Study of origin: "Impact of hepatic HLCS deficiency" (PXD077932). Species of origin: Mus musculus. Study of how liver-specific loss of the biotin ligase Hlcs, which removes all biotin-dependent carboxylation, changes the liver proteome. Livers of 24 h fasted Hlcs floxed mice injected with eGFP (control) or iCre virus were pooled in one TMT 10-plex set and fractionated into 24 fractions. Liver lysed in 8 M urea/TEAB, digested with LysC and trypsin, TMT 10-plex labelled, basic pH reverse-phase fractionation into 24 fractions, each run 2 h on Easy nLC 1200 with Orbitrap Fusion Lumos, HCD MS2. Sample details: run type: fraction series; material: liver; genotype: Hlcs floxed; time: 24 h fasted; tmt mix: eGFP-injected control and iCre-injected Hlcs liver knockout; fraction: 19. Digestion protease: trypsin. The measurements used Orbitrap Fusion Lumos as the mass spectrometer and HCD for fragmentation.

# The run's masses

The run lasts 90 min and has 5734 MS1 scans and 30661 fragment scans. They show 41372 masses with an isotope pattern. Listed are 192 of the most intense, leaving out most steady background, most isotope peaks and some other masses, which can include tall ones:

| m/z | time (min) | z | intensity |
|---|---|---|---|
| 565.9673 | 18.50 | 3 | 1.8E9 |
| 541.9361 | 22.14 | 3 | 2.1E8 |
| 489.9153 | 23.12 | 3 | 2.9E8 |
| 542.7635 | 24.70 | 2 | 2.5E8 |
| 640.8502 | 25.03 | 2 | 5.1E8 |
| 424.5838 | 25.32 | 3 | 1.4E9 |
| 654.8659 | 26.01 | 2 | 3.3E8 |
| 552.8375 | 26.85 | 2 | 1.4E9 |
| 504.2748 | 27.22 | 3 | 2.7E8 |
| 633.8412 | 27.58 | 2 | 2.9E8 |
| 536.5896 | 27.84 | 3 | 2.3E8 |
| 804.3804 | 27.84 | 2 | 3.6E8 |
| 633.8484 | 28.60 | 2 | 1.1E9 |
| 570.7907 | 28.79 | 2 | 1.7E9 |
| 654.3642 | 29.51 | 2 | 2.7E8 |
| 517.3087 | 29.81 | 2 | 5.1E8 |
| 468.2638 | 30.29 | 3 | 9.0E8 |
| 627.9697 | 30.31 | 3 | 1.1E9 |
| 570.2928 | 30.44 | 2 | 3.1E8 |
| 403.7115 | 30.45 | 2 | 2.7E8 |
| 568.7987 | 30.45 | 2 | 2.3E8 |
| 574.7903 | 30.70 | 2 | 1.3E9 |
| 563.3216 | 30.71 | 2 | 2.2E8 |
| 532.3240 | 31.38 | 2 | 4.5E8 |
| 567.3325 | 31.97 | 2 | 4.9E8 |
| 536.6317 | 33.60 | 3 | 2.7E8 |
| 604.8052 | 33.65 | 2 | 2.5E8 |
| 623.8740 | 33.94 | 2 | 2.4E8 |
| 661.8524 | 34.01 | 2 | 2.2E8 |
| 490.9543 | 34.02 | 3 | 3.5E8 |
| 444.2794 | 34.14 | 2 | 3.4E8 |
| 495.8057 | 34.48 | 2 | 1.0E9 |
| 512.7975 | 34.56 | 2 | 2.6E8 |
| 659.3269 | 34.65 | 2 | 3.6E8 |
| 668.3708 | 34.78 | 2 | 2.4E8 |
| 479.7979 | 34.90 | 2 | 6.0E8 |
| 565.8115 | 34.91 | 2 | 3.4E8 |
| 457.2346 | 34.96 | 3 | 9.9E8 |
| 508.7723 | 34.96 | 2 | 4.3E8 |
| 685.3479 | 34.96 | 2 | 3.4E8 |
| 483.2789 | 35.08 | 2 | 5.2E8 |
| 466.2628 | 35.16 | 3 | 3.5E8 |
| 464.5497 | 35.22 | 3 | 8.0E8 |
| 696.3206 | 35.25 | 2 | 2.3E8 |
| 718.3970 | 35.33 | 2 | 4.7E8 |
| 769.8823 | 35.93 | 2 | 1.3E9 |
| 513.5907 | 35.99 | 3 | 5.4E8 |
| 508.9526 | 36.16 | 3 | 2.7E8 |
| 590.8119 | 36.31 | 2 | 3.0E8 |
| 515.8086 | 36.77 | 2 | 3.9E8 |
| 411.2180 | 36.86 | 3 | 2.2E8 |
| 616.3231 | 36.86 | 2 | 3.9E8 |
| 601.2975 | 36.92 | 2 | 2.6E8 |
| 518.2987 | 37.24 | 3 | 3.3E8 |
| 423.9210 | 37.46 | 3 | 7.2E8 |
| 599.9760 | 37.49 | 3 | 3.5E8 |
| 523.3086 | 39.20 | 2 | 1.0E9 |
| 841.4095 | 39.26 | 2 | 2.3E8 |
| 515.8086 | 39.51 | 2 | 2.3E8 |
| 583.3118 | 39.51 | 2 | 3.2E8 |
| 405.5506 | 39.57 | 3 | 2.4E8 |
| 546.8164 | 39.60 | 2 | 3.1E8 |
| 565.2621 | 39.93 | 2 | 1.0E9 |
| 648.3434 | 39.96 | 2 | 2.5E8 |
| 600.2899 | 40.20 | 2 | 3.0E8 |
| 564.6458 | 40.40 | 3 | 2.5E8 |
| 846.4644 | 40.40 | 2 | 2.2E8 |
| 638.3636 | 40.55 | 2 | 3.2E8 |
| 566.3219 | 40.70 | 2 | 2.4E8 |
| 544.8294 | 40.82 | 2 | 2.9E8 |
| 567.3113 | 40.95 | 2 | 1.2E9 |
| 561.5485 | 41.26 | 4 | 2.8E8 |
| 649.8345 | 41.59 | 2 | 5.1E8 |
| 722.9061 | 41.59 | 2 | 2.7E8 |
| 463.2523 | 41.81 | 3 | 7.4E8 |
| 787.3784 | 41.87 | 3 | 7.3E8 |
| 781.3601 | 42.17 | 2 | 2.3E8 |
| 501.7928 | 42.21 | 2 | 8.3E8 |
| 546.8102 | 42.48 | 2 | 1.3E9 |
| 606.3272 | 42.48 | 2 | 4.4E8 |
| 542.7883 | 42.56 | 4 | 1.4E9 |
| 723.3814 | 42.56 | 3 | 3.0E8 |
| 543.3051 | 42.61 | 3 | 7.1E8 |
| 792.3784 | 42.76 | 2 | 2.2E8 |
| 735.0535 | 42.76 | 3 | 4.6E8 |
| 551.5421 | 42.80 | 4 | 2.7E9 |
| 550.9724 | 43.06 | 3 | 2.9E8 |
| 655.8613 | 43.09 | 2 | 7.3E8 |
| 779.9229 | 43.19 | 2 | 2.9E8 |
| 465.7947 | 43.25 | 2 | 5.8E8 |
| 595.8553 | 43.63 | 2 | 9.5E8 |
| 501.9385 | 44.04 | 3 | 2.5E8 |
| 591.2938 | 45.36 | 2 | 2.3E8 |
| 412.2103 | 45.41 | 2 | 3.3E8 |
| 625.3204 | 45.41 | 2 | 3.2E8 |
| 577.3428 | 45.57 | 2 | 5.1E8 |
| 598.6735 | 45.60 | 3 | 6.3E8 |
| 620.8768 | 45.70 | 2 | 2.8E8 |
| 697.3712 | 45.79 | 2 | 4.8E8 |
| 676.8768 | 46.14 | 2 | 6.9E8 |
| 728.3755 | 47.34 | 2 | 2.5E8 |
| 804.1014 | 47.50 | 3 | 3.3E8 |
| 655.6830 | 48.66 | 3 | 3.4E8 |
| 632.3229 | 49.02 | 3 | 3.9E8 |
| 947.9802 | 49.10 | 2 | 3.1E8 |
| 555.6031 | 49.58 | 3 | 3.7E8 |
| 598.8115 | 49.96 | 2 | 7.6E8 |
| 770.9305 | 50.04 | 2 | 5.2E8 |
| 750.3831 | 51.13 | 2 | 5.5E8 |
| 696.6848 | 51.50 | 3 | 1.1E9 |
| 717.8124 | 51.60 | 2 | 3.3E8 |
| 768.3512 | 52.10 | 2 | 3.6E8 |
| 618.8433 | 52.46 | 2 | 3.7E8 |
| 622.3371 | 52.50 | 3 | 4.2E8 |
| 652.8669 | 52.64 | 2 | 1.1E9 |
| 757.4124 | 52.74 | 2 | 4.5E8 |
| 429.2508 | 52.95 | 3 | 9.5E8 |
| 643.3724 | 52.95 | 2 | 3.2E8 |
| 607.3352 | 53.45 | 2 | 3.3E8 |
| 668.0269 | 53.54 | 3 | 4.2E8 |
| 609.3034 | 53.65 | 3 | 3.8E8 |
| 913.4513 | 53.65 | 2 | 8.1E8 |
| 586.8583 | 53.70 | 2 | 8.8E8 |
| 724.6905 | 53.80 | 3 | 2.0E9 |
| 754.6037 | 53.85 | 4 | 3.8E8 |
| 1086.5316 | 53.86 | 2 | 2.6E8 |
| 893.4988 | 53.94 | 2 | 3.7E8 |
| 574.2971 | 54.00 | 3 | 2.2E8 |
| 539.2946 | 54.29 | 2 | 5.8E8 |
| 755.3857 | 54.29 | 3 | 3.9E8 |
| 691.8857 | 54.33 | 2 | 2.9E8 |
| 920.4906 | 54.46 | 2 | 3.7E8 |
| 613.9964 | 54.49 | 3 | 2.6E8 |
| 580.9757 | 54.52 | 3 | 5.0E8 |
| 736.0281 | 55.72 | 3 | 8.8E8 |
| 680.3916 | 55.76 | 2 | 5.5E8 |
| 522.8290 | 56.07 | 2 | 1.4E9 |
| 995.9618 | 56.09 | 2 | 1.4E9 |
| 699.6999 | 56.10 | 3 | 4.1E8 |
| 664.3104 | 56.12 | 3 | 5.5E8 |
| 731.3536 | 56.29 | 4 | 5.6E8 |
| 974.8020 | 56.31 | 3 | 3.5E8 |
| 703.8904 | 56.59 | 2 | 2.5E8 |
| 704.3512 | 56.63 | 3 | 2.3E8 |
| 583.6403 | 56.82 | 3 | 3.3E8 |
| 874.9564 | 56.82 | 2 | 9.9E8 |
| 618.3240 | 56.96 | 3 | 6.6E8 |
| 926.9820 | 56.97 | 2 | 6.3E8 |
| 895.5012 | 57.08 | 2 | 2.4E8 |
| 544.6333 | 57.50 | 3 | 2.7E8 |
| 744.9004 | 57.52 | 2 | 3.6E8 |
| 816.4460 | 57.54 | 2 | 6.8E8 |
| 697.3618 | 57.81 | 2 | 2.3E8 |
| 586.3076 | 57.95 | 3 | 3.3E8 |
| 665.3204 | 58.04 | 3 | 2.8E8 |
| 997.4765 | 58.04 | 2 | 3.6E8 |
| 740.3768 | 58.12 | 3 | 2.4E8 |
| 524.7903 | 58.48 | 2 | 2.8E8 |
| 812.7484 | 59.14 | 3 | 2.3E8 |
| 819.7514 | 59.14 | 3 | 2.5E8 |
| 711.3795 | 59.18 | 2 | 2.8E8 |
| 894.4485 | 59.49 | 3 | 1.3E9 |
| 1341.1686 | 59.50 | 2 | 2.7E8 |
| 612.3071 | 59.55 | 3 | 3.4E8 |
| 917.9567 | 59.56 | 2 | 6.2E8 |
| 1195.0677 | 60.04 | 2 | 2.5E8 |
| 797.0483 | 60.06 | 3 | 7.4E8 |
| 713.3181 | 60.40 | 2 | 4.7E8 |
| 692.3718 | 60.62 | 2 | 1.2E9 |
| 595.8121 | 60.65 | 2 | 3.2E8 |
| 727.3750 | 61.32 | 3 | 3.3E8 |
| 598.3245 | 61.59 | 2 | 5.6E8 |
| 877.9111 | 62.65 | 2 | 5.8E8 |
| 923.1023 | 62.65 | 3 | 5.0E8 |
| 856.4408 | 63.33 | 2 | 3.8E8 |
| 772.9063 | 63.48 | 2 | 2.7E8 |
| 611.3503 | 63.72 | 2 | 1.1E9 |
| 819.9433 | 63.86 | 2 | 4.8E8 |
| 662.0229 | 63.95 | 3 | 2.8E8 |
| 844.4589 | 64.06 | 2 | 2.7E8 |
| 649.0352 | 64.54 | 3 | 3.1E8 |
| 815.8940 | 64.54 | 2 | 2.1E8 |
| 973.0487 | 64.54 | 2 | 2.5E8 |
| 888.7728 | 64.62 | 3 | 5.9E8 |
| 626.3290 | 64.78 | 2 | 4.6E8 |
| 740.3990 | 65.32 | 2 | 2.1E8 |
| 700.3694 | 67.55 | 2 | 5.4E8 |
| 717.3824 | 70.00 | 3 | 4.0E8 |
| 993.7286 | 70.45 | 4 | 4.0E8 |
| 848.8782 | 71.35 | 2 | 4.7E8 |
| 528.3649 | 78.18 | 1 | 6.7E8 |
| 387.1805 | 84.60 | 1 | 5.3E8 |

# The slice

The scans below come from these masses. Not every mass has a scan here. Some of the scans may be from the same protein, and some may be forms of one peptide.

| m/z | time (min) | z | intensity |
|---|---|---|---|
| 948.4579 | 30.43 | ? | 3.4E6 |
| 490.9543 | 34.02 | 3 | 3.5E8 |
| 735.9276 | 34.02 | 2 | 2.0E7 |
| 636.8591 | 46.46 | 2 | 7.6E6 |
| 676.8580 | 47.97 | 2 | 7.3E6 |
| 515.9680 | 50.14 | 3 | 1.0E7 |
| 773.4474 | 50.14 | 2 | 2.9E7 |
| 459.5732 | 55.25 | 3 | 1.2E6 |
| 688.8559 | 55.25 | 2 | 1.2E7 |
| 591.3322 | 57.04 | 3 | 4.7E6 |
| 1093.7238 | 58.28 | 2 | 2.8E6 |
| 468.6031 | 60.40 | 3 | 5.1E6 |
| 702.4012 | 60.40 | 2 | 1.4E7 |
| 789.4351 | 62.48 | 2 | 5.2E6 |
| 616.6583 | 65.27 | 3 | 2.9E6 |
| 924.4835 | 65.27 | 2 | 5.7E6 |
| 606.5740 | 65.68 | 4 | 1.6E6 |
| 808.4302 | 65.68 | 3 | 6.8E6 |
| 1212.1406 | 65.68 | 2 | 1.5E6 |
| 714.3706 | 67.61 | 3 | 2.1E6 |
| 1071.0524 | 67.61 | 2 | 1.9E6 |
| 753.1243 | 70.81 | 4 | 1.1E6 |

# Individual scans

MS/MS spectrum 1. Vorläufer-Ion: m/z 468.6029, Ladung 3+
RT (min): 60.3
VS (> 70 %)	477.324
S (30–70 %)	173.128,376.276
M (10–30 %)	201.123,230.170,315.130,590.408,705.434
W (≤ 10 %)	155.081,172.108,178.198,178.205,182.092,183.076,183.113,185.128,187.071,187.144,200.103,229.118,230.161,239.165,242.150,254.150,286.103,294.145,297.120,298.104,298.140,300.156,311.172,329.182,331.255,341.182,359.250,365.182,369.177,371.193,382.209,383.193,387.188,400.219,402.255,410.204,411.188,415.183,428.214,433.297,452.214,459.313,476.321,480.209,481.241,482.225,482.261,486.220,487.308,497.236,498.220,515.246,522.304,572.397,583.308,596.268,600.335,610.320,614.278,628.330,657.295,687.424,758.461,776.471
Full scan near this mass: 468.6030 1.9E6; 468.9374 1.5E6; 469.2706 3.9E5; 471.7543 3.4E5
First choice: SLQADLADITK[+229.1629]
Confidence: 99%
Alternative assignments: none close
Source protein: N-acetyltransferase family 8 member 2 (Nat8f2, Q8CHQ9)
Labelled peaks: {"172.108": "int QA-CO", "173.128": "a2", "183.113": "b2-H2O", "185.128": "int LA", "187.071": "int AD", "200.103": "int QA", "201.123": "b2", "229.118": "int DL", "230.161": "y2-H2O++", "230.170": "tag ion", "239.165": "y2++", "242.150": "int LQ", "300.156": "int ADL", "311.172": "b3-H2O", "315.130": "int QAD", "329.182": "b3", "359.250": "y1-NH3", "371.193": "int ADLA", "376.276": "y1", "382.209": "b4-H2O", "383.193": "b4-NH3", "400.219": "b4", "415.183": "int DLAD", "428.214": "int LQAD", "459.313": "y2-H2O", "477.324": "y2", "497.236": "b5-H2O", "498.220": "b5-NH3", "515.246": "b5", "572.397": "y3-H2O", "590.408": "y3", "600.335": "a6", "610.320": "b6-H2O", "628.330": "b6", "687.424": "y4-H2O", "705.434": "y4", "758.461": "y5-H2O", "776.471": "y5"}

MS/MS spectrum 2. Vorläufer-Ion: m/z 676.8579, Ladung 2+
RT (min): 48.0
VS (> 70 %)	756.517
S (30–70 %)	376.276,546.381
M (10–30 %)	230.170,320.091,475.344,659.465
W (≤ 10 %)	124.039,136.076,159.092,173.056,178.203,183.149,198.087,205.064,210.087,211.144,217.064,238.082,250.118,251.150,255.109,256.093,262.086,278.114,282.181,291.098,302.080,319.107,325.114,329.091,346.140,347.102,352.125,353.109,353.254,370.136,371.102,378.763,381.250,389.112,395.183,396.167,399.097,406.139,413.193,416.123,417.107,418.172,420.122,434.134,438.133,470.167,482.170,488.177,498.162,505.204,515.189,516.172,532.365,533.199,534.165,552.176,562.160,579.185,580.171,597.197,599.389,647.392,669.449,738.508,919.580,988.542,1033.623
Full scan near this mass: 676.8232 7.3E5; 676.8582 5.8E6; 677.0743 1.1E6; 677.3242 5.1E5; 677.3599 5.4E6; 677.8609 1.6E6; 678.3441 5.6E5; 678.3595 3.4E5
First choice: DGM[+15.9949]NYPIAVK[+229.1629]
Confidence: 99%
Alternative assignments: none close
Source protein: L-2-hydroxyglutarate dehydrogenase, mitochondrial (L2hgdh, Q91YP0)
Labelled peaks: {"136.076": "immonium Y", "173.056": "b2", "183.149": "int PI-CO", "205.064": "int GM[+15.9949]", "211.144": "int PI", "230.170": "tag ion", "250.118": "int NY-CO", "256.093": "b3-CH4SO", "262.086": "int M[+15.9949]N", "278.114": "int NY", "282.181": "int PIA", "302.080": "b3-H2O", "319.107": "int GM[+15.9949]N", "320.091": "b3", "370.136": "b4-CH4SO", "376.276": "y1", "378.763": "y5++", "381.250": "int PIAV", "406.139": "a4", "416.123": "b4-H2O", "417.107": "b4-NH3", "434.134": "b4", "475.344": "y2", "482.170": "int GM[+15.9949]NY", "533.199": "b5-CH4SO", "546.381": "y3", "579.185": "b5-H2O", "580.171": "b5-NH3", "597.197": "b5", "659.465": "y4", "756.517": "y5", "919.580": "y6", "1033.623": "y7"}

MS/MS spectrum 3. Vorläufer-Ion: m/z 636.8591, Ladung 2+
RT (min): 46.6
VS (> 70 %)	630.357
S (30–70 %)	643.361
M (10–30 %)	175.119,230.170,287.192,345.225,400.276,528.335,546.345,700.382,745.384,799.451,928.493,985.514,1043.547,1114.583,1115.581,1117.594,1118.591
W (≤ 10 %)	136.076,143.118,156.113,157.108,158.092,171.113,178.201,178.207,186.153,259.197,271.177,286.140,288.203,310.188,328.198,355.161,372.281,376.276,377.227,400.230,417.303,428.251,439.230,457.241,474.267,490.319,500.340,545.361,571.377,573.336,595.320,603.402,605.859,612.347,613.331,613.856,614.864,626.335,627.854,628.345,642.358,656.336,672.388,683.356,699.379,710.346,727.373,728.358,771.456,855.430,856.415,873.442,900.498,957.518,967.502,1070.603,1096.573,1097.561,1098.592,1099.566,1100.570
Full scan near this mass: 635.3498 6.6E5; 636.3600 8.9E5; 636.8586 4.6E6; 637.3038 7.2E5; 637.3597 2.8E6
First choice: [+229.1629]-GLQN[+0.9840]GVEGLR
Confidence: 99%
Alternative assignments: none close
Source protein: L-2-hydroxyglutarate dehydrogenase, mitochondrial (L2hgdh, Q91YP0)
Labelled peaks: {"143.118": "int GL-CO", "157.108": "y1-H2O", "158.092": "y1-NH3", "171.113": "int GL", "175.119": "y1", "230.170": "tag ion", "259.197": "a1", "271.177": "y2-NH3", "286.140": "int GVE", "287.192": "b1", "288.203": "y2", "328.198": "y3-NH3", "345.225": "y3", "372.281": "a2", "400.276": "b2", "457.241": "y4-NH3", "474.267": "y4", "500.340": "a3", "528.335": "b3", "573.336": "y5", "612.347": "y6-H2O", "613.331": "y6-NH3", "626.335": "b4-NH3", "627.854": "parent-H2O++", "628.345": "parent-NH3++", "630.357": "y6", "643.361": "b4", "672.388": "a5", "683.356": "b5-NH3", "700.382": "b5", "727.373": "y7-H2O", "728.358": "y7-NH3", "745.384": "y7", "771.456": "a6", "799.451": "b6", "855.430": "y8-H2O", "856.415": "y8-NH3", "873.442": "y8", "900.498": "a7", "928.493": "b7", "957.518": "a8", "967.502": "b8-H2O", "985.514": "b8", "1070.603": "a9", "1098.592": "b9"}

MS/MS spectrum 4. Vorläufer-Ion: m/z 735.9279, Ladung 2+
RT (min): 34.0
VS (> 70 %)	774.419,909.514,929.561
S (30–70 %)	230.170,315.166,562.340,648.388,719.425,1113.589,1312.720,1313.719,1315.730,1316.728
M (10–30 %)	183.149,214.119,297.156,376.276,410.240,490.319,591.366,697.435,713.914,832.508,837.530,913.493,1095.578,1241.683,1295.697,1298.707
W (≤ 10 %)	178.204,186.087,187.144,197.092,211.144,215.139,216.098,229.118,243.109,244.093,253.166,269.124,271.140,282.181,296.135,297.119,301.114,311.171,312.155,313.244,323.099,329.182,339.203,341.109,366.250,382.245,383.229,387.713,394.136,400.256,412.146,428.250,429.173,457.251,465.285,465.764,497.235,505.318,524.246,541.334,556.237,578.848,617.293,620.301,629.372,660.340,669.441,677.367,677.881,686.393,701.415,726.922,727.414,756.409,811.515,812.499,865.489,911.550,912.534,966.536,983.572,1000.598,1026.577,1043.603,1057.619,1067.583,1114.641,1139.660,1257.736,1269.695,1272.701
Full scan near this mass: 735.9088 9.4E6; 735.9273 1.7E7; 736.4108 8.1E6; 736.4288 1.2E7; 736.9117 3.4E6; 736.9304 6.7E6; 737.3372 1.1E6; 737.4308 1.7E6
First choice: VNTLIRPDGEK[+229.1629]
Confidence: 99%
Alternative assignments: none close
Source protein: Large ribosomal subunit protein uL23 (Rpl23a, P62751)
Labelled peaks: {"197.092": "b2-NH3", "214.119": "b2", "230.170": "tag ion", "297.156": "b3-H2O", "311.171": "int NTL-H2O", "315.166": "b3", "329.182": "int NTL", "376.276": "y1", "387.713": "y5++", "400.256": "a4", "410.240": "b4-H2O", "428.250": "b4", "457.251": "y6-NH3++", "465.764": "y6++", "505.318": "y2", "541.334": "b5", "562.340": "y3", "578.848": "y8++", "629.372": "y9++", "660.340": "y4-NH3", "669.441": "a6", "677.367": "y4", "677.881": "y10-NH3++", "686.393": "y10++", "697.435": "b6", "726.922": "parent-H2O++", "727.414": "parent-NH3++", "756.409": "y5-H2O", "774.419": "y5", "909.514": "b8", "913.493": "y6-NH3", "966.536": "b9", "1026.577": "y7-NH3", "1043.603": "y7", "1067.583": "a10", "1095.578": "b10", "1139.660": "y8-NH3", "1257.736": "y9"}

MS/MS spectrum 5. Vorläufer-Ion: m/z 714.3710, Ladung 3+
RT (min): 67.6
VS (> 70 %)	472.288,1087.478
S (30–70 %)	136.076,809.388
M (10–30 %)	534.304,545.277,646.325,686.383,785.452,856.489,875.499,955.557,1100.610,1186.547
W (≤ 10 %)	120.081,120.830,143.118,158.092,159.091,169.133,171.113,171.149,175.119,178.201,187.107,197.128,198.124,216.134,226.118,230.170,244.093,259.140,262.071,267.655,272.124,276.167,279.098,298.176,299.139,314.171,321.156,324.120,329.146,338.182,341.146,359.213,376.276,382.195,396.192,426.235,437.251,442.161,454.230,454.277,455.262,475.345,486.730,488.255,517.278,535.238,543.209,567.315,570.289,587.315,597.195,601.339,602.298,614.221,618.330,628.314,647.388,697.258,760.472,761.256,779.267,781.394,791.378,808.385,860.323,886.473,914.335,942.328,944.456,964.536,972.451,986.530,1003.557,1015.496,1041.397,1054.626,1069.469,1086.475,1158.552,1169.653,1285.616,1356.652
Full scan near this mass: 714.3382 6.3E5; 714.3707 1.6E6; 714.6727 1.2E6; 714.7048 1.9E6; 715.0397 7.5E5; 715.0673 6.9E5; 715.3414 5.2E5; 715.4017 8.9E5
First choice: [+229.1629]-EGETYYDVVAVVDPVTR
Confidence: 99%
Alternative assignments: none close
Source protein: UDP-glucose:glycoprotein glucosyltransferase 1 (Uggt1, Q6P5E4)
Labelled peaks: {"136.076": "immonium Y", "143.118": "int VA-CO", "158.092": "y1-NH3", "169.133": "int PV-CO", "171.113": "int VA", "175.119": "y1", "197.128": "int PV", "230.170": "tag ion", "259.140": "y2-NH3", "276.167": "y2", "279.098": "int YD", "298.176": "int PVT", "314.171": "int DVV", "359.213": "b1", "442.161": "int YYD", "454.277": "y4-H2O", "455.262": "y4-NH3", "472.288": "y4", "517.278": "a3", "543.209": "int TYYD", "545.277": "b3", "570.289": "y5-NH3", "587.315": "y5", "618.330": "a4", "628.314": "b4-H2O", "646.325": "b4", "686.383": "y6", "781.394": "a5", "785.452": "y7", "791.378": "b5-H2O", "809.388": "b5", "856.489": "y8", "944.456": "a6", "955.557": "y9", "972.451": "b6", "1054.626": "y10", "1069.469": "b7-H2O", "1087.478": "b7", "1158.552": "a8", "1169.653": "y11", "1186.547": "b8", "1285.616": "b9", "1356.652": "b10"}

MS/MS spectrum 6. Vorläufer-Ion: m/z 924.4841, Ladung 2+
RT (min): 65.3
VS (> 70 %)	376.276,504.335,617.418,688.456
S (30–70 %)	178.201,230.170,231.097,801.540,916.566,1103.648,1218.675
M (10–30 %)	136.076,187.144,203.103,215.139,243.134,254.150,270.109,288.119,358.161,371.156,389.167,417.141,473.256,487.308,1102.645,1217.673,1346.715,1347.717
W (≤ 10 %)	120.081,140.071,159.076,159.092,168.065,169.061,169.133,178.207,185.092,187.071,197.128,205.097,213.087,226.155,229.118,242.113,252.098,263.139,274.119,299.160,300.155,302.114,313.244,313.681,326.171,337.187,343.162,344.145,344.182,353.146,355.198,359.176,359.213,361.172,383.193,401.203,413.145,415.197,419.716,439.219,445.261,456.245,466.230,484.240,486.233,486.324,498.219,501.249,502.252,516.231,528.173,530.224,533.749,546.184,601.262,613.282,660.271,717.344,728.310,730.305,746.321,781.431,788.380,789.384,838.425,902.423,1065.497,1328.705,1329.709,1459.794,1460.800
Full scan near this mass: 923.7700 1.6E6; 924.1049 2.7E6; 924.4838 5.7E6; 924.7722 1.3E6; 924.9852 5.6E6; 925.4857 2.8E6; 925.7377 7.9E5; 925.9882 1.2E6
First choice: TEGTLEDWDLAIQK[+229.1629]
Confidence: 99%
Alternative assignments: none close
Source protein: Spliceosome associated factor 3, U4/U6 recycling protein (Sart3, Q9JLI8)
Labelled peaks: {"159.076": "int GT", "159.092": "immonium W", "169.061": "int EG-H2O", "187.071": "int EG", "187.144": "int TL-CO", "197.128": "int TL-H2O", "203.103": "a2", "213.087": "b2-H2O", "215.139": "int TL", "229.118": "int DL", "230.170": "tag ion", "231.097": "b2", "243.134": "int LE", "270.109": "b3-H2O", "274.119": "int DW-CO", "288.119": "b3", "300.155": "int DLA", "302.114": "int DW", "326.171": "int TLE-H2O", "344.182": "int TLE", "358.161": "int LED", "361.172": "a4", "371.156": "b4-H2O", "376.276": "y1", "389.167": "b4", "401.203": "int EGTL", "415.197": "int WDL", "417.141": "int DWD", "484.240": "b5-H2O", "486.233": "int WDLA", "486.324": "y2-H2O", "487.308": "y2-NH3", "502.252": "b5", "504.335": "y2", "530.224": "int DWDL", "546.184": "int EDWD", "613.282": "b6-H2O", "617.418": "y3", "688.456": "y4", "728.310": "b7-H2O", "746.321": "b7", "801.540": "y5", "916.566": "y6", "1102.645": "y7", "1217.673": "y8", "1328.705": "y9-H2O", "1329.709": "y9-H2O iso1", "1346.715": "y9", "1459.794": "y10"}

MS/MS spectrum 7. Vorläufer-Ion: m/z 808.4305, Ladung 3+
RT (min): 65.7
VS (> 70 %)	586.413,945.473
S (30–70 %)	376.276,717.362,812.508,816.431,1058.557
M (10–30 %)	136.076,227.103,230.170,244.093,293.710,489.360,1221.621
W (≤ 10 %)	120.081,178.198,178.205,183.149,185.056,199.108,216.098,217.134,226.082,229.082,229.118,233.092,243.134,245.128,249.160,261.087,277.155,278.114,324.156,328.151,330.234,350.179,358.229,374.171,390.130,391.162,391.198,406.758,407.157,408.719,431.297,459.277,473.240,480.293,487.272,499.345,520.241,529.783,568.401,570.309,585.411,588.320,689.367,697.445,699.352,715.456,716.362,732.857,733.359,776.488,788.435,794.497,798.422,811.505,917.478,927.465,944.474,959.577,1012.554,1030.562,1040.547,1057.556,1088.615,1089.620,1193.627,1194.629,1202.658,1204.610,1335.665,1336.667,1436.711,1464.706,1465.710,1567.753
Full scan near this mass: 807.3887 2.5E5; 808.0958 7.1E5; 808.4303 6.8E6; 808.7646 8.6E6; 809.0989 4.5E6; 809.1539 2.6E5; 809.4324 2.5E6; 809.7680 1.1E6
First choice: [+229.1629]-QETEVELYNEFPEPIK[+229.1629]
Confidence: 99%
Alternative assignments: none close
Source protein: Ras-related protein Rab-7a (Rab7a, P51150)
Labelled peaks: {"120.081": "immonium F", "136.076": "immonium Y", "199.108": "int PE-CO", "216.098": "int NE-CO", "217.134": "int FP-CO", "226.082": "int NE-H2O", "227.103": "int PE", "229.118": "int EV", "230.170": "tag ion", "243.134": "int EL", "244.093": "int NE", "245.128": "int FP", "249.160": "int LY-CO", "277.155": "int LY", "278.114": "int YN", "293.710": "y3++", "324.156": "int PEP", "330.234": "a1", "358.229": "b1", "374.171": "int EFP", "376.276": "y1", "391.162": "int NEF", "391.198": "int LYN", "406.758": "y5++", "407.157": "int YNE", "459.277": "a2", "480.293": "y6++", "487.272": "b2", "489.360": "y2", "520.241": "int ELYN", "568.401": "y3-H2O", "570.309": "b3-H2O", "586.413": "y3", "588.320": "b3", "689.367": "a4", "697.445": "y4-H2O", "699.352": "b4-H2O", "715.456": "y4", "717.362": "b4", "788.435": "a5", "794.497": "y5-H2O", "798.422": "b5-H2O", "812.508": "y5", "816.431": "b5", "917.478": "a6", "927.465": "b6-H2O", "945.473": "b6", "959.577": "y6", "1030.562": "a7", "1040.547": "b7-H2O", "1058.557": "b7", "1088.615": "y7", "1089.620": "y7 iso1", "1193.627": "a8", "1194.629": "a8 iso1", "1202.658": "y8", "1221.621": "b8", "1335.665": "b9", "1336.667": "b9 iso1", "1436.711": "a10", "1464.706": "b10", "1465.710": "b10 iso1"}

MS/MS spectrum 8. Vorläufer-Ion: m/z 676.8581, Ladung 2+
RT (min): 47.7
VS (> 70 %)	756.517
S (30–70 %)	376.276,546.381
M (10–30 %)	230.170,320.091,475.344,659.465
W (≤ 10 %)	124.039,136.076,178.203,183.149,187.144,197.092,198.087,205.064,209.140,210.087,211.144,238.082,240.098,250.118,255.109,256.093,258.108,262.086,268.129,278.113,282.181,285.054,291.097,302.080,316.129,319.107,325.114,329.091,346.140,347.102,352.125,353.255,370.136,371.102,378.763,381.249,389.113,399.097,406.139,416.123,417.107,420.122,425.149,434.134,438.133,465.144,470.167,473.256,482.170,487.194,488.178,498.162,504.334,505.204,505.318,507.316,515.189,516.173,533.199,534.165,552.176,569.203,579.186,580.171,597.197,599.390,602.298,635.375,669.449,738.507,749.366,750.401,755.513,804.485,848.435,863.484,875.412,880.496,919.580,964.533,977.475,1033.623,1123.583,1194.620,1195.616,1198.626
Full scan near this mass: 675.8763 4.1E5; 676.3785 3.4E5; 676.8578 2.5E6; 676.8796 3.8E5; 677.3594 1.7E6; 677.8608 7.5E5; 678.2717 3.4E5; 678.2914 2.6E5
Same precursor as scan 2 and at about the same time. Shared peaks include that scan's y1, y2, y3, y4, y5, y5++, y6 and y7.
First choice: DGM[+15.9949]NYPIAVK[+229.1629]
Confidence: 99%
Alternative assignments: none close
Source protein: L-2-hydroxyglutarate dehydrogenase, mitochondrial (L2hgdh, Q91YP0)
Labelled peaks: {"136.076": "immonium Y", "183.149": "int PI-CO", "205.064": "int GM[+15.9949]", "211.144": "int PI", "230.170": "tag ion", "250.118": "int NY-CO", "256.093": "b3-CH4SO", "262.086": "int M[+15.9949]N", "278.113": "int NY", "282.181": "int PIA", "302.080": "b3-H2O", "319.107": "int GM[+15.9949]N", "320.091": "b3", "370.136": "b4-CH4SO", "376.276": "y1", "378.763": "y5++", "381.249": "int PIAV", "406.139": "a4", "416.123": "b4-H2O", "417.107": "b4-NH3", "425.149": "int M[+15.9949]NY", "434.134": "b4", "475.344": "y2", "482.170": "int GM[+15.9949]NY", "533.199": "b5-CH4SO", "546.381": "y3", "569.203": "a5", "579.186": "b5-H2O", "580.171": "b5-NH3", "597.197": "b5", "659.465": "y4", "756.517": "y5", "919.580": "y6", "1033.623": "y7"}

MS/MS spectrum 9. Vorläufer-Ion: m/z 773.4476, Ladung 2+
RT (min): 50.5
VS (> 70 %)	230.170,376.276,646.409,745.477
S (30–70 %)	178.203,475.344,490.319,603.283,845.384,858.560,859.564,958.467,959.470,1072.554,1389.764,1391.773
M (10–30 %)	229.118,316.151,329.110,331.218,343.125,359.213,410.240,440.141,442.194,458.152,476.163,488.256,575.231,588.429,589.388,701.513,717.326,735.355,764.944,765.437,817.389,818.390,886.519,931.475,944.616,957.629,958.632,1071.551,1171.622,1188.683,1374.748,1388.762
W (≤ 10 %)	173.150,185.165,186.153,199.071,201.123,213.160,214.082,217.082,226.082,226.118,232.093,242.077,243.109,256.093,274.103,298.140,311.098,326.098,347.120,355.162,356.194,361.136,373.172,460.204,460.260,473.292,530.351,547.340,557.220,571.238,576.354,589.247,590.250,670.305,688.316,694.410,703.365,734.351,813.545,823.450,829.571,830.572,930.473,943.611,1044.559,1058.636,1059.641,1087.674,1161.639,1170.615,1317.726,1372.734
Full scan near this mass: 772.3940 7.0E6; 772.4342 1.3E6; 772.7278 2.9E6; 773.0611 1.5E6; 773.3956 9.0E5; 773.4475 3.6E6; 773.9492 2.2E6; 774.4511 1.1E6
First choice: [+229.1629]-EEDNQLIVK[+229.1629]
Confidence: 99%
Alternative assignments: none close
Source protein: CD82 antigen (Cd82, P40237)
Labelled peaks: {"230.170": "tag ion", "331.218": "a1", "356.194": "int NQL", "359.213": "b1", "376.276": "y1", "460.260": "a2", "475.344": "y2", "488.256": "b2", "588.429": "y3", "603.283": "b3", "701.513": "y4", "717.326": "b4", "817.389": "a5", "829.571": "y5", "830.572": "y5 iso1", "845.384": "b5", "930.473": "a6", "943.611": "y6", "958.467": "b6", "959.470": "b6 iso1", "1058.636": "y7", "1071.551": "b7", "1170.615": "b8"}

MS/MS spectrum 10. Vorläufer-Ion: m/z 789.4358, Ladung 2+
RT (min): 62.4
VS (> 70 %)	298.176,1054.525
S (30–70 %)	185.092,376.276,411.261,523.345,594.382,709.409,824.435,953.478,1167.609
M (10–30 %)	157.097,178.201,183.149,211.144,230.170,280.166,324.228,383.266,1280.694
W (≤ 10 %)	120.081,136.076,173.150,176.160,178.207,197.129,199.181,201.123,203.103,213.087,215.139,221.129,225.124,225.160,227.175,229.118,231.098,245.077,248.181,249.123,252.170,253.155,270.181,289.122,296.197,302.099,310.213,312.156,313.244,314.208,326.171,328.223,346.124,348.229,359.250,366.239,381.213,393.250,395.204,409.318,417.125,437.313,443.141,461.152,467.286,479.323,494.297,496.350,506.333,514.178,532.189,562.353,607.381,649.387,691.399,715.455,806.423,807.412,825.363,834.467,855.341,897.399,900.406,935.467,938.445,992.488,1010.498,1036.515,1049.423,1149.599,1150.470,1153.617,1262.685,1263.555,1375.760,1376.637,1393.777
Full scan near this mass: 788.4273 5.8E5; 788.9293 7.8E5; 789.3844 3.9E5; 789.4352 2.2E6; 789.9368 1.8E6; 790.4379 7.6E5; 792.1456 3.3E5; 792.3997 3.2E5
First choice: SPLLITEDDAFK[+229.1629]
Confidence: 99%
Alternative assignments: none close
Source protein: Switch-associated protein 70 (Swap70, Q6A028)
Labelled peaks: {"120.081": "immonium F", "157.097": "a2", "183.149": "int PL-CO", "185.092": "b2", "197.129": "int IT-H2O", "199.181": "int LL-CO", "203.103": "int TE-CO", "211.144": "int PL", "213.087": "int TE-H2O", "215.139": "int IT", "227.175": "int LL", "230.170": "tag ion", "231.098": "int TE", "245.077": "int ED", "270.181": "a3", "280.166": "b3-H2O", "298.176": "b3", "302.099": "int DDA", "310.213": "int LIT-H2O", "324.228": "int PLL", "328.223": "int LIT", "346.124": "int TED", "359.250": "y1-NH3", "376.276": "y1", "383.266": "a4", "393.250": "b4-H2O", "411.261": "b4", "437.313": "int PLLI", "461.152": "int TEDD", "506.333": "b5-H2O", "523.345": "y2", "594.382": "y3", "607.381": "b6-H2O", "691.399": "y4-H2O", "709.409": "y4", "806.423": "y5-H2O", "807.412": "y5-NH3", "824.435": "y5", "935.467": "y6-H2O", "953.478": "y6", "1036.515": "y7-H2O", "1054.525": "y7", "1149.599": "y8-H2O", "1167.609": "y8", "1262.685": "y9-H2O", "1280.694": "y9", "1375.760": "y10-H2O", "1393.777": "y10"}

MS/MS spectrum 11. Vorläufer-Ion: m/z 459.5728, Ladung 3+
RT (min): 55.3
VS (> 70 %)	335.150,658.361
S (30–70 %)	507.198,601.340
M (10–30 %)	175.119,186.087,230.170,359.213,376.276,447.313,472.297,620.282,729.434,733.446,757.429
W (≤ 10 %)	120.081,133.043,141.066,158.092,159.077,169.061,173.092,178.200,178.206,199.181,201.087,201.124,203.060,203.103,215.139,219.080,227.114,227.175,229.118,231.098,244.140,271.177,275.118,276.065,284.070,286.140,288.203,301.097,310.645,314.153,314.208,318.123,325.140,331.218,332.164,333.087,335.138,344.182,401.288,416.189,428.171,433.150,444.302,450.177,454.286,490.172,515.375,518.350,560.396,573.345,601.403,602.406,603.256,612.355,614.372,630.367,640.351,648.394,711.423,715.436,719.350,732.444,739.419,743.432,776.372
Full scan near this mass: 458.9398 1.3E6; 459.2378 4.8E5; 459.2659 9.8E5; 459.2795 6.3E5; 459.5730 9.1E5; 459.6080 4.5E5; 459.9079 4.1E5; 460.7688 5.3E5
First choice: [+229.1629]-ELEGVLGDC[+57.0215]R
Confidence: 99%
Alternative assignments: none close
Source protein: Arsenite methyltransferase (As3mt, Q91WU5)
Labelled peaks: {"133.043": "immonium C(cam)", "158.092": "y1-NH3", "175.119": "y1", "230.170": "tag ion", "276.065": "int DC[+57.0215]", "286.140": "int EGV", "310.645": "y5++", "318.123": "y2-NH3", "331.218": "a1", "333.087": "int GDC[+57.0215]", "335.150": "y2", "359.213": "b1", "433.150": "y3-NH3", "444.302": "a2", "450.177": "y3", "454.286": "b2-H2O", "472.297": "b2", "490.172": "y4-NH3", "507.198": "y4", "573.345": "a3", "601.340": "b3", "603.256": "y5-NH3", "620.282": "y5", "630.367": "a4", "640.351": "b4-H2O", "658.361": "b4", "719.350": "y6", "729.434": "a5", "739.419": "b5-H2O", "757.429": "b5", "776.372": "y7"}

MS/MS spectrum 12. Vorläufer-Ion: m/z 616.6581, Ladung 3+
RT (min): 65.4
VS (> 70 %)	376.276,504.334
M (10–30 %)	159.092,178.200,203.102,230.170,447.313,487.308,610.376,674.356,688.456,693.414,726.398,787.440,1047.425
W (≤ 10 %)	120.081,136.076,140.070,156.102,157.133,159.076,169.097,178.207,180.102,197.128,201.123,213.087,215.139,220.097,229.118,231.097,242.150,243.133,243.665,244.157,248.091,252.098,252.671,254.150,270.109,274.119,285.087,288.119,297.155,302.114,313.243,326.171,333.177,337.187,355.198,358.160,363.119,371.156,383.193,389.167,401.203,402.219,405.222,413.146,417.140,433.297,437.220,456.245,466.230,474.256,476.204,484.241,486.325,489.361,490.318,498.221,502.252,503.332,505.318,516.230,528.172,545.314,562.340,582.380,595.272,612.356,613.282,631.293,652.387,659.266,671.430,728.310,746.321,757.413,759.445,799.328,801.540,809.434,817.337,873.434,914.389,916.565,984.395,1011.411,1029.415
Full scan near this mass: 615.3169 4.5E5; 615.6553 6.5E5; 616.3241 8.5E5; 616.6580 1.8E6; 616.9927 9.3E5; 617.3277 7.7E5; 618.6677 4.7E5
Same neutral mass as scan 6, in a different charge state and at about the same time. The peaks in common include that scan's b4, b5, b7, y1, y2, y4, y5 and y6.
First choice: TEGTLEDWDLAIQK[+229.1629]
Confidence: 99%
Alternative assignments: none close
Source protein: Spliceosome associated factor 3, U4/U6 recycling protein (Sart3, Q9JLI8)
Labelled peaks: {"159.076": "int GT", "159.092": "immonium W", "197.128": "int TL-H2O", "201.123": "int DL-CO", "203.102": "a2", "213.087": "b2-H2O", "215.139": "int TL", "229.118": "int DL", "230.170": "tag ion", "231.097": "b2", "242.150": "int IQ", "243.133": "int LE", "244.157": "y2-NH3++", "252.671": "y2++", "270.109": "b3-H2O", "274.119": "int DW-CO", "288.119": "b3", "302.114": "int DW", "358.160": "int LED", "371.156": "b4-H2O", "376.276": "y1", "389.167": "b4", "401.203": "int EGTL", "417.140": "int DWD", "474.256": "a5", "484.241": "b5-H2O", "486.325": "y2-H2O", "487.308": "y2-NH3", "502.252": "b5", "504.334": "y2", "613.282": "b6-H2O", "631.293": "b6", "671.430": "y4-NH3", "688.456": "y4", "728.310": "b7-H2O", "746.321": "b7", "801.540": "y5", "809.434": "y12++", "914.389": "b8-H2O", "916.565": "y6", "1029.415": "b9-H2O", "1047.425": "b9"}

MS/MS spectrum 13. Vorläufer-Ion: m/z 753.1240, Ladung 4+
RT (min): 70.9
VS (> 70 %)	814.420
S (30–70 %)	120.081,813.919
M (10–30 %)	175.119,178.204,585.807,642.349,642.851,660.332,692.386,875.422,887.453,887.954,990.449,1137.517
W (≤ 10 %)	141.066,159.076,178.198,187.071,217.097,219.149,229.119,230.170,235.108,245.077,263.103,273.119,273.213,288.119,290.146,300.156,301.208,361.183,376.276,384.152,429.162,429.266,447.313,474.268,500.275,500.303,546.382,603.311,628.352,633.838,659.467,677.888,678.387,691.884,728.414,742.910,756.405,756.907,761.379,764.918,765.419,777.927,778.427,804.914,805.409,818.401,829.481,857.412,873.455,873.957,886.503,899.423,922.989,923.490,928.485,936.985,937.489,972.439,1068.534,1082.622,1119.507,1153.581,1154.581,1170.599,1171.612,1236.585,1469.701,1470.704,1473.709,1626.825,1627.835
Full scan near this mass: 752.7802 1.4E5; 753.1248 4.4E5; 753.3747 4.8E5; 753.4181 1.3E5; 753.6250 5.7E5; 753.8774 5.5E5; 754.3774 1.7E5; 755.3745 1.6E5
First choice: [+229.1629]-AQALDRDGNLVEDFVFDGGTGEIADR
Confidence: 99%
Alternative assignments: none close
Source protein: L-2-hydroxyglutarate dehydrogenase, mitochondrial (L2hgdh, Q91YP0)
Labelled peaks: {"120.081": "immonium F", "141.066": "int GT-H2O", "159.076": "int GT", "175.119": "y1", "187.071": "int GE", "229.119": "int LD", "230.170": "tag ion", "235.108": "int DF-CO", "245.077": "int ED", "263.103": "int DF", "273.119": "y2-NH3", "273.213": "a1", "288.119": "int TGE", "290.146": "y2", "300.156": "int ALD", "301.208": "b1", "361.183": "y3", "429.266": "b2", "474.268": "y4", "500.275": "b7++", "500.303": "b3", "585.807": "b9++", "603.311": "y5", "633.838": "b10-NH3++", "642.349": "b10++", "642.851": "b10++ iso1", "660.332": "y6", "691.884": "b11++", "728.414": "b5", "756.405": "b12++", "756.907": "b12++ iso1", "761.379": "y7", "804.914": "b13-H2O++", "805.409": "b13-NH3++", "813.919": "b13++", "814.420": "b13++ iso1", "818.401": "y8", "857.412": "y9-H2O", "875.422": "y9", "887.453": "b14++", "936.985": "b15++", "972.439": "y10-H2O", "990.449": "y10", "1119.507": "y11-H2O", "1137.517": "y11", "1153.581": "b9-NH3", "1154.581": "b9-NH3 iso1", "1170.599": "b9", "1171.612": "b9 iso1", "1236.585": "y12", "1626.825": "b13", "1627.835": "b13 iso1"}

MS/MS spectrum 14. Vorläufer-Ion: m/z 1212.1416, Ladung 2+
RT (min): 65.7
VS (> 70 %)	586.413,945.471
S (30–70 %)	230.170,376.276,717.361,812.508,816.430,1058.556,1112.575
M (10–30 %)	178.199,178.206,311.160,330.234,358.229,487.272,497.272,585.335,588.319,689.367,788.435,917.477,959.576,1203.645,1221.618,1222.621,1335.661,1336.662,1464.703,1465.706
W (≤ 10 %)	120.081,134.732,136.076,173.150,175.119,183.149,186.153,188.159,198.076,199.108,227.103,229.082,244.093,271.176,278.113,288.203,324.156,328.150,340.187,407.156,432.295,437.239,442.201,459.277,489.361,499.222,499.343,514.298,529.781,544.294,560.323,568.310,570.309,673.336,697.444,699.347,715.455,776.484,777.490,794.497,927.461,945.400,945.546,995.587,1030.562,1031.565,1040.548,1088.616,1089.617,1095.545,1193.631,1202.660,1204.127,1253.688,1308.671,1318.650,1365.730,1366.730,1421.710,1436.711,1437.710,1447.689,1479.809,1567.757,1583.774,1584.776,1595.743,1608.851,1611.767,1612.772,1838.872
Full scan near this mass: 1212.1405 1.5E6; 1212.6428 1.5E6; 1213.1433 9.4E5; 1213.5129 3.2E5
The same neutral mass as scan 7, at another charge and at about the same time. Shared peaks include that scan's y1, y2, y3, y4, y5, y6, y7 and y8.
First choice: [+229.1629]-QETEVELYNEFPEPIK[+229.1629]
Confidence: 99%
Alternative assignments: none close
Source protein: Ras-related protein Rab-7a (Rab7a, P51150)
Labelled peaks: {"120.081": "immonium F", "136.076": "immonium Y", "199.108": "int PE-CO", "227.103": "int PE", "230.170": "tag ion", "244.093": "int NE", "278.113": "int YN", "324.156": "int PEP", "330.234": "a1", "340.187": "int EPI", "358.229": "b1", "376.276": "y1", "407.156": "int YNE", "437.239": "int PEPI", "459.277": "a2", "487.272": "b2", "489.361": "y2", "560.323": "a3", "570.309": "b3-H2O", "586.413": "y3", "588.319": "b3", "689.367": "a4", "697.444": "y4-H2O", "699.347": "b4-H2O", "715.455": "y4", "717.361": "b4", "788.435": "a5", "794.497": "y5-H2O", "812.508": "y5", "816.430": "b5", "917.477": "a6", "927.461": "b6-H2O", "945.471": "b6", "959.576": "y6", "1030.562": "a7", "1040.548": "b7-H2O", "1058.556": "b7", "1088.616": "y7", "1089.617": "y7 iso1", "1193.631": "a8", "1202.660": "y8", "1221.618": "b8", "1222.621": "b8 iso1", "1335.661": "b9", "1336.662": "b9 iso1", "1365.730": "y9", "1366.730": "y9 iso1", "1436.711": "a10", "1437.710": "a10 iso1", "1447.689": "b10-NH3", "1464.703": "b10", "1465.706": "b10 iso1", "1583.774": "a11", "1584.776": "a11 iso1", "1611.767": "b11", "1612.772": "b11 iso1"}

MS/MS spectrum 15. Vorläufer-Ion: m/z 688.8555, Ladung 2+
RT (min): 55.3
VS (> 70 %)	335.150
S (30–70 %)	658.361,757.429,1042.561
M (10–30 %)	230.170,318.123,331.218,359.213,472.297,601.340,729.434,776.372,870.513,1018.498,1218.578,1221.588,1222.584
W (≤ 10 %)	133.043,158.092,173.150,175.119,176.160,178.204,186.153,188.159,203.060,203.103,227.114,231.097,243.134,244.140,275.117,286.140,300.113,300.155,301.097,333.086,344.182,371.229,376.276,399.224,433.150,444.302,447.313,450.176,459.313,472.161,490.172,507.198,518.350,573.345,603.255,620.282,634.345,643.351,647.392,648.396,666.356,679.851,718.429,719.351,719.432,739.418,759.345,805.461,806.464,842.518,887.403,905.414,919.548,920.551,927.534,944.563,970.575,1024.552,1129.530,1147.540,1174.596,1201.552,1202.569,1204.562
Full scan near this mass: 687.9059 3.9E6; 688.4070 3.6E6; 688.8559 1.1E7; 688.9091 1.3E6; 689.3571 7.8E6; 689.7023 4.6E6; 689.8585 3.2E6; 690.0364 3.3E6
Same neutral mass as scan 11, at another charge and at about the same time. Shared peaks include that scan's b5, y1, y2, y3, y4, y5, y6 and y7.
First choice: [+229.1629]-ELEGVLGDC[+57.0215]R
Confidence: 99%
Alternative assignments: none close
Source protein: Arsenite methyltransferase (As3mt, Q91WU5)
Labelled peaks: {"133.043": "immonium C(cam)", "158.092": "y1-NH3", "175.119": "y1", "230.170": "tag ion", "243.134": "int LE", "286.140": "int EGV", "300.155": "int LEG", "318.123": "y2-NH3", "331.218": "a1", "333.086": "int GDC[+57.0215]", "335.150": "y2", "359.213": "b1", "399.224": "int LEGV", "433.150": "y3-NH3", "444.302": "a2", "450.176": "y3", "472.297": "b2", "490.172": "y4-NH3", "507.198": "y4", "573.345": "a3", "601.340": "b3", "603.255": "y5-NH3", "620.282": "y5", "658.361": "b4", "679.851": "parent-H2O++", "719.351": "y6", "729.434": "a5", "739.418": "b5-H2O", "757.429": "b5", "759.345": "y7-NH3", "776.372": "y7", "842.518": "a6", "870.513": "b6", "887.403": "y8-H2O", "905.414": "y8", "927.534": "b7", "1018.498": "y9", "1024.552": "b8-H2O", "1042.561": "b8"}

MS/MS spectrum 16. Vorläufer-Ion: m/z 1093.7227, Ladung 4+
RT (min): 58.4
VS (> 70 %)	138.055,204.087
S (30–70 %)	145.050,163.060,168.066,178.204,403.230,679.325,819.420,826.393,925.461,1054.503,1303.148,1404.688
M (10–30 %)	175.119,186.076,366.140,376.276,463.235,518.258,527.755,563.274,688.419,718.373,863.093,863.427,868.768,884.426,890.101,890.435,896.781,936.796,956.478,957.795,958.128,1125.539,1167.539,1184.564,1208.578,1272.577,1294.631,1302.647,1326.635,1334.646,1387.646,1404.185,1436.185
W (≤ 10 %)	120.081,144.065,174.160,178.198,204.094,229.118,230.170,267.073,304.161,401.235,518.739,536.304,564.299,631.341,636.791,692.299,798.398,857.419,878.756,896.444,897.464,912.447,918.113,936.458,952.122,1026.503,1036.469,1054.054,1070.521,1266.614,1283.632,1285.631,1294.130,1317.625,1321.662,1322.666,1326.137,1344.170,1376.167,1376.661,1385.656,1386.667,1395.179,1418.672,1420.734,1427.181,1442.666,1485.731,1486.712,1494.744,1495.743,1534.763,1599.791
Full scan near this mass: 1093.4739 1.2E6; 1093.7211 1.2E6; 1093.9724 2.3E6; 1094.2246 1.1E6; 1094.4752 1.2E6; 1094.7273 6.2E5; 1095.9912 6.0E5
First choice: [+229.1629]-GNYDFVEAM[+15.9949]IVNN[+1702.5813]HTSLDVER at M+1
Confidence: 90%
Alternative assignments: none close
Source protein: Neutral cholesterol ester hydrolase 1 (Nceh1, Q8BLF1)
Labelled peaks: {"120.081": "immonium F", "138.055": "ox HexNAc fragment", "144.065": "ox HexNAc fragment", "168.066": "ox HexNAc-2H2O", "175.119": "y1", "186.076": "ox HexNAc-H2O", "204.087": "ox HexNAc", "229.118": "int VE", "230.170": "tag ion", "304.161": "y2", "366.140": "ox HexHexNAc", "401.235": "b2", "403.230": "y3", "518.258": "y4", "536.304": "a3", "564.299": "b3", "631.341": "y5", "679.325": "b4", "718.373": "y6", "798.398": "a5", "819.420": "y7", "826.393": "b5", "890.101": "Y0+++", "890.435": "Y0+++ iso1", "897.464": "a6", "925.461": "b6", "956.478": "y8", "957.795": "Y1+++", "958.128": "Y1+++ iso1", "1026.503": "a7", "1054.503": "b7", "1070.521": "y9", "1125.539": "b8", "1167.539": "y10-NH3", "1184.564": "y10", "1208.578": "b9-CH4SO", "1266.614": "y11-NH3", "1272.577": "b9", "1283.632": "y11", "1321.662": "b10-CH4SO", "1322.666": "b10-CH4SO iso1", "1334.646": "Y0++", "1385.656": "b10", "1386.667": "b10 iso1", "1420.734": "b11-CH4SO", "1436.185": "Y1++"}

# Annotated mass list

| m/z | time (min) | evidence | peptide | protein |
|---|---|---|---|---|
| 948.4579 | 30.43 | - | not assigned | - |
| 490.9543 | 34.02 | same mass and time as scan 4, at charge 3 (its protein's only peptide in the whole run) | VNTLIRPDGEK[+229.1629] | Rpl23a (rests on one peptide) |
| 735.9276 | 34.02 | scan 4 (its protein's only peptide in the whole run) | VNTLIRPDGEK[+229.1629] | Rpl23a (rests on one peptide) |
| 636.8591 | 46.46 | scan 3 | [+229.1629]-GLQN[+0.9840]GVEGLR | L2hgdh |
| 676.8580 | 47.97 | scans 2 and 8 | DGM[+15.9949]NYPIAVK[+229.1629] | L2hgdh |
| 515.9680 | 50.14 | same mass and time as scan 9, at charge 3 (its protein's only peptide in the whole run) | [+229.1629]-EEDNQLIVK[+229.1629] | Cd82 (rests on one peptide) |
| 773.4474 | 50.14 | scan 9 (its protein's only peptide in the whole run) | [+229.1629]-EEDNQLIVK[+229.1629] | Cd82 (rests on one peptide) |
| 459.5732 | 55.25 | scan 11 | [+229.1629]-ELEGVLGDC[+57.0215]R | As3mt |
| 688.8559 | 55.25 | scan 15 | [+229.1629]-ELEGVLGDC[+57.0215]R | As3mt |
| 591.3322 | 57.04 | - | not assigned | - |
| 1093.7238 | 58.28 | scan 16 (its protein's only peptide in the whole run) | [+229.1629]-GNYDFVEAM[+15.9949]IVNN[+1702.5813]HTSLDVER at M+1 | Nceh1 (rests on one peptide) |
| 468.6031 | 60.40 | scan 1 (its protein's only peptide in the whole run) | SLQADLADITK[+229.1629] | Nat8f2 (rests on one peptide) |
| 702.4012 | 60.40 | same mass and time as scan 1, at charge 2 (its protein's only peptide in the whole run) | SLQADLADITK[+229.1629] | Nat8f2 (rests on one peptide) |
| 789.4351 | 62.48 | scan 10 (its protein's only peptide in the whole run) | SPLLITEDDAFK[+229.1629] | Swap70 (rests on one peptide) |
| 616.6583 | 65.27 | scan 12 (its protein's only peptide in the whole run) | TEGTLEDWDLAIQK[+229.1629] | Sart3 (rests on one peptide) |
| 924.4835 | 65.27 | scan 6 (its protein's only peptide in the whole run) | TEGTLEDWDLAIQK[+229.1629] | Sart3 (rests on one peptide) |
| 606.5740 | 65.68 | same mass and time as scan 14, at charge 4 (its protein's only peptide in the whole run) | [+229.1629]-QETEVELYNEFPEPIK[+229.1629] | Rab7a (rests on one peptide) |
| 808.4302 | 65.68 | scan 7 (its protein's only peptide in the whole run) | [+229.1629]-QETEVELYNEFPEPIK[+229.1629] | Rab7a (rests on one peptide) |
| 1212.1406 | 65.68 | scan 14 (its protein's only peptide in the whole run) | [+229.1629]-QETEVELYNEFPEPIK[+229.1629] | Rab7a (rests on one peptide) |
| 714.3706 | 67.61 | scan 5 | [+229.1629]-EGETYYDVVAVVDPVTR | Uggt1 |
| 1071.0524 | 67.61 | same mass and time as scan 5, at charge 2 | [+229.1629]-EGETYYDVVAVVDPVTR | Uggt1 |
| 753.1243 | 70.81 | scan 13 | [+229.1629]-AQALDRDGNLVEDFVFDGGTGEIADR | L2hgdh |

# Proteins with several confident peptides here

- Scans 2, 3, 8 and 13: 3 peptides of L-2-hydroxyglutarate dehydrogenase, mitochondrial (L2hgdh, Q91YP0). These scans cover residues 157-166, 235-244 and 407-432 of its 464 residues.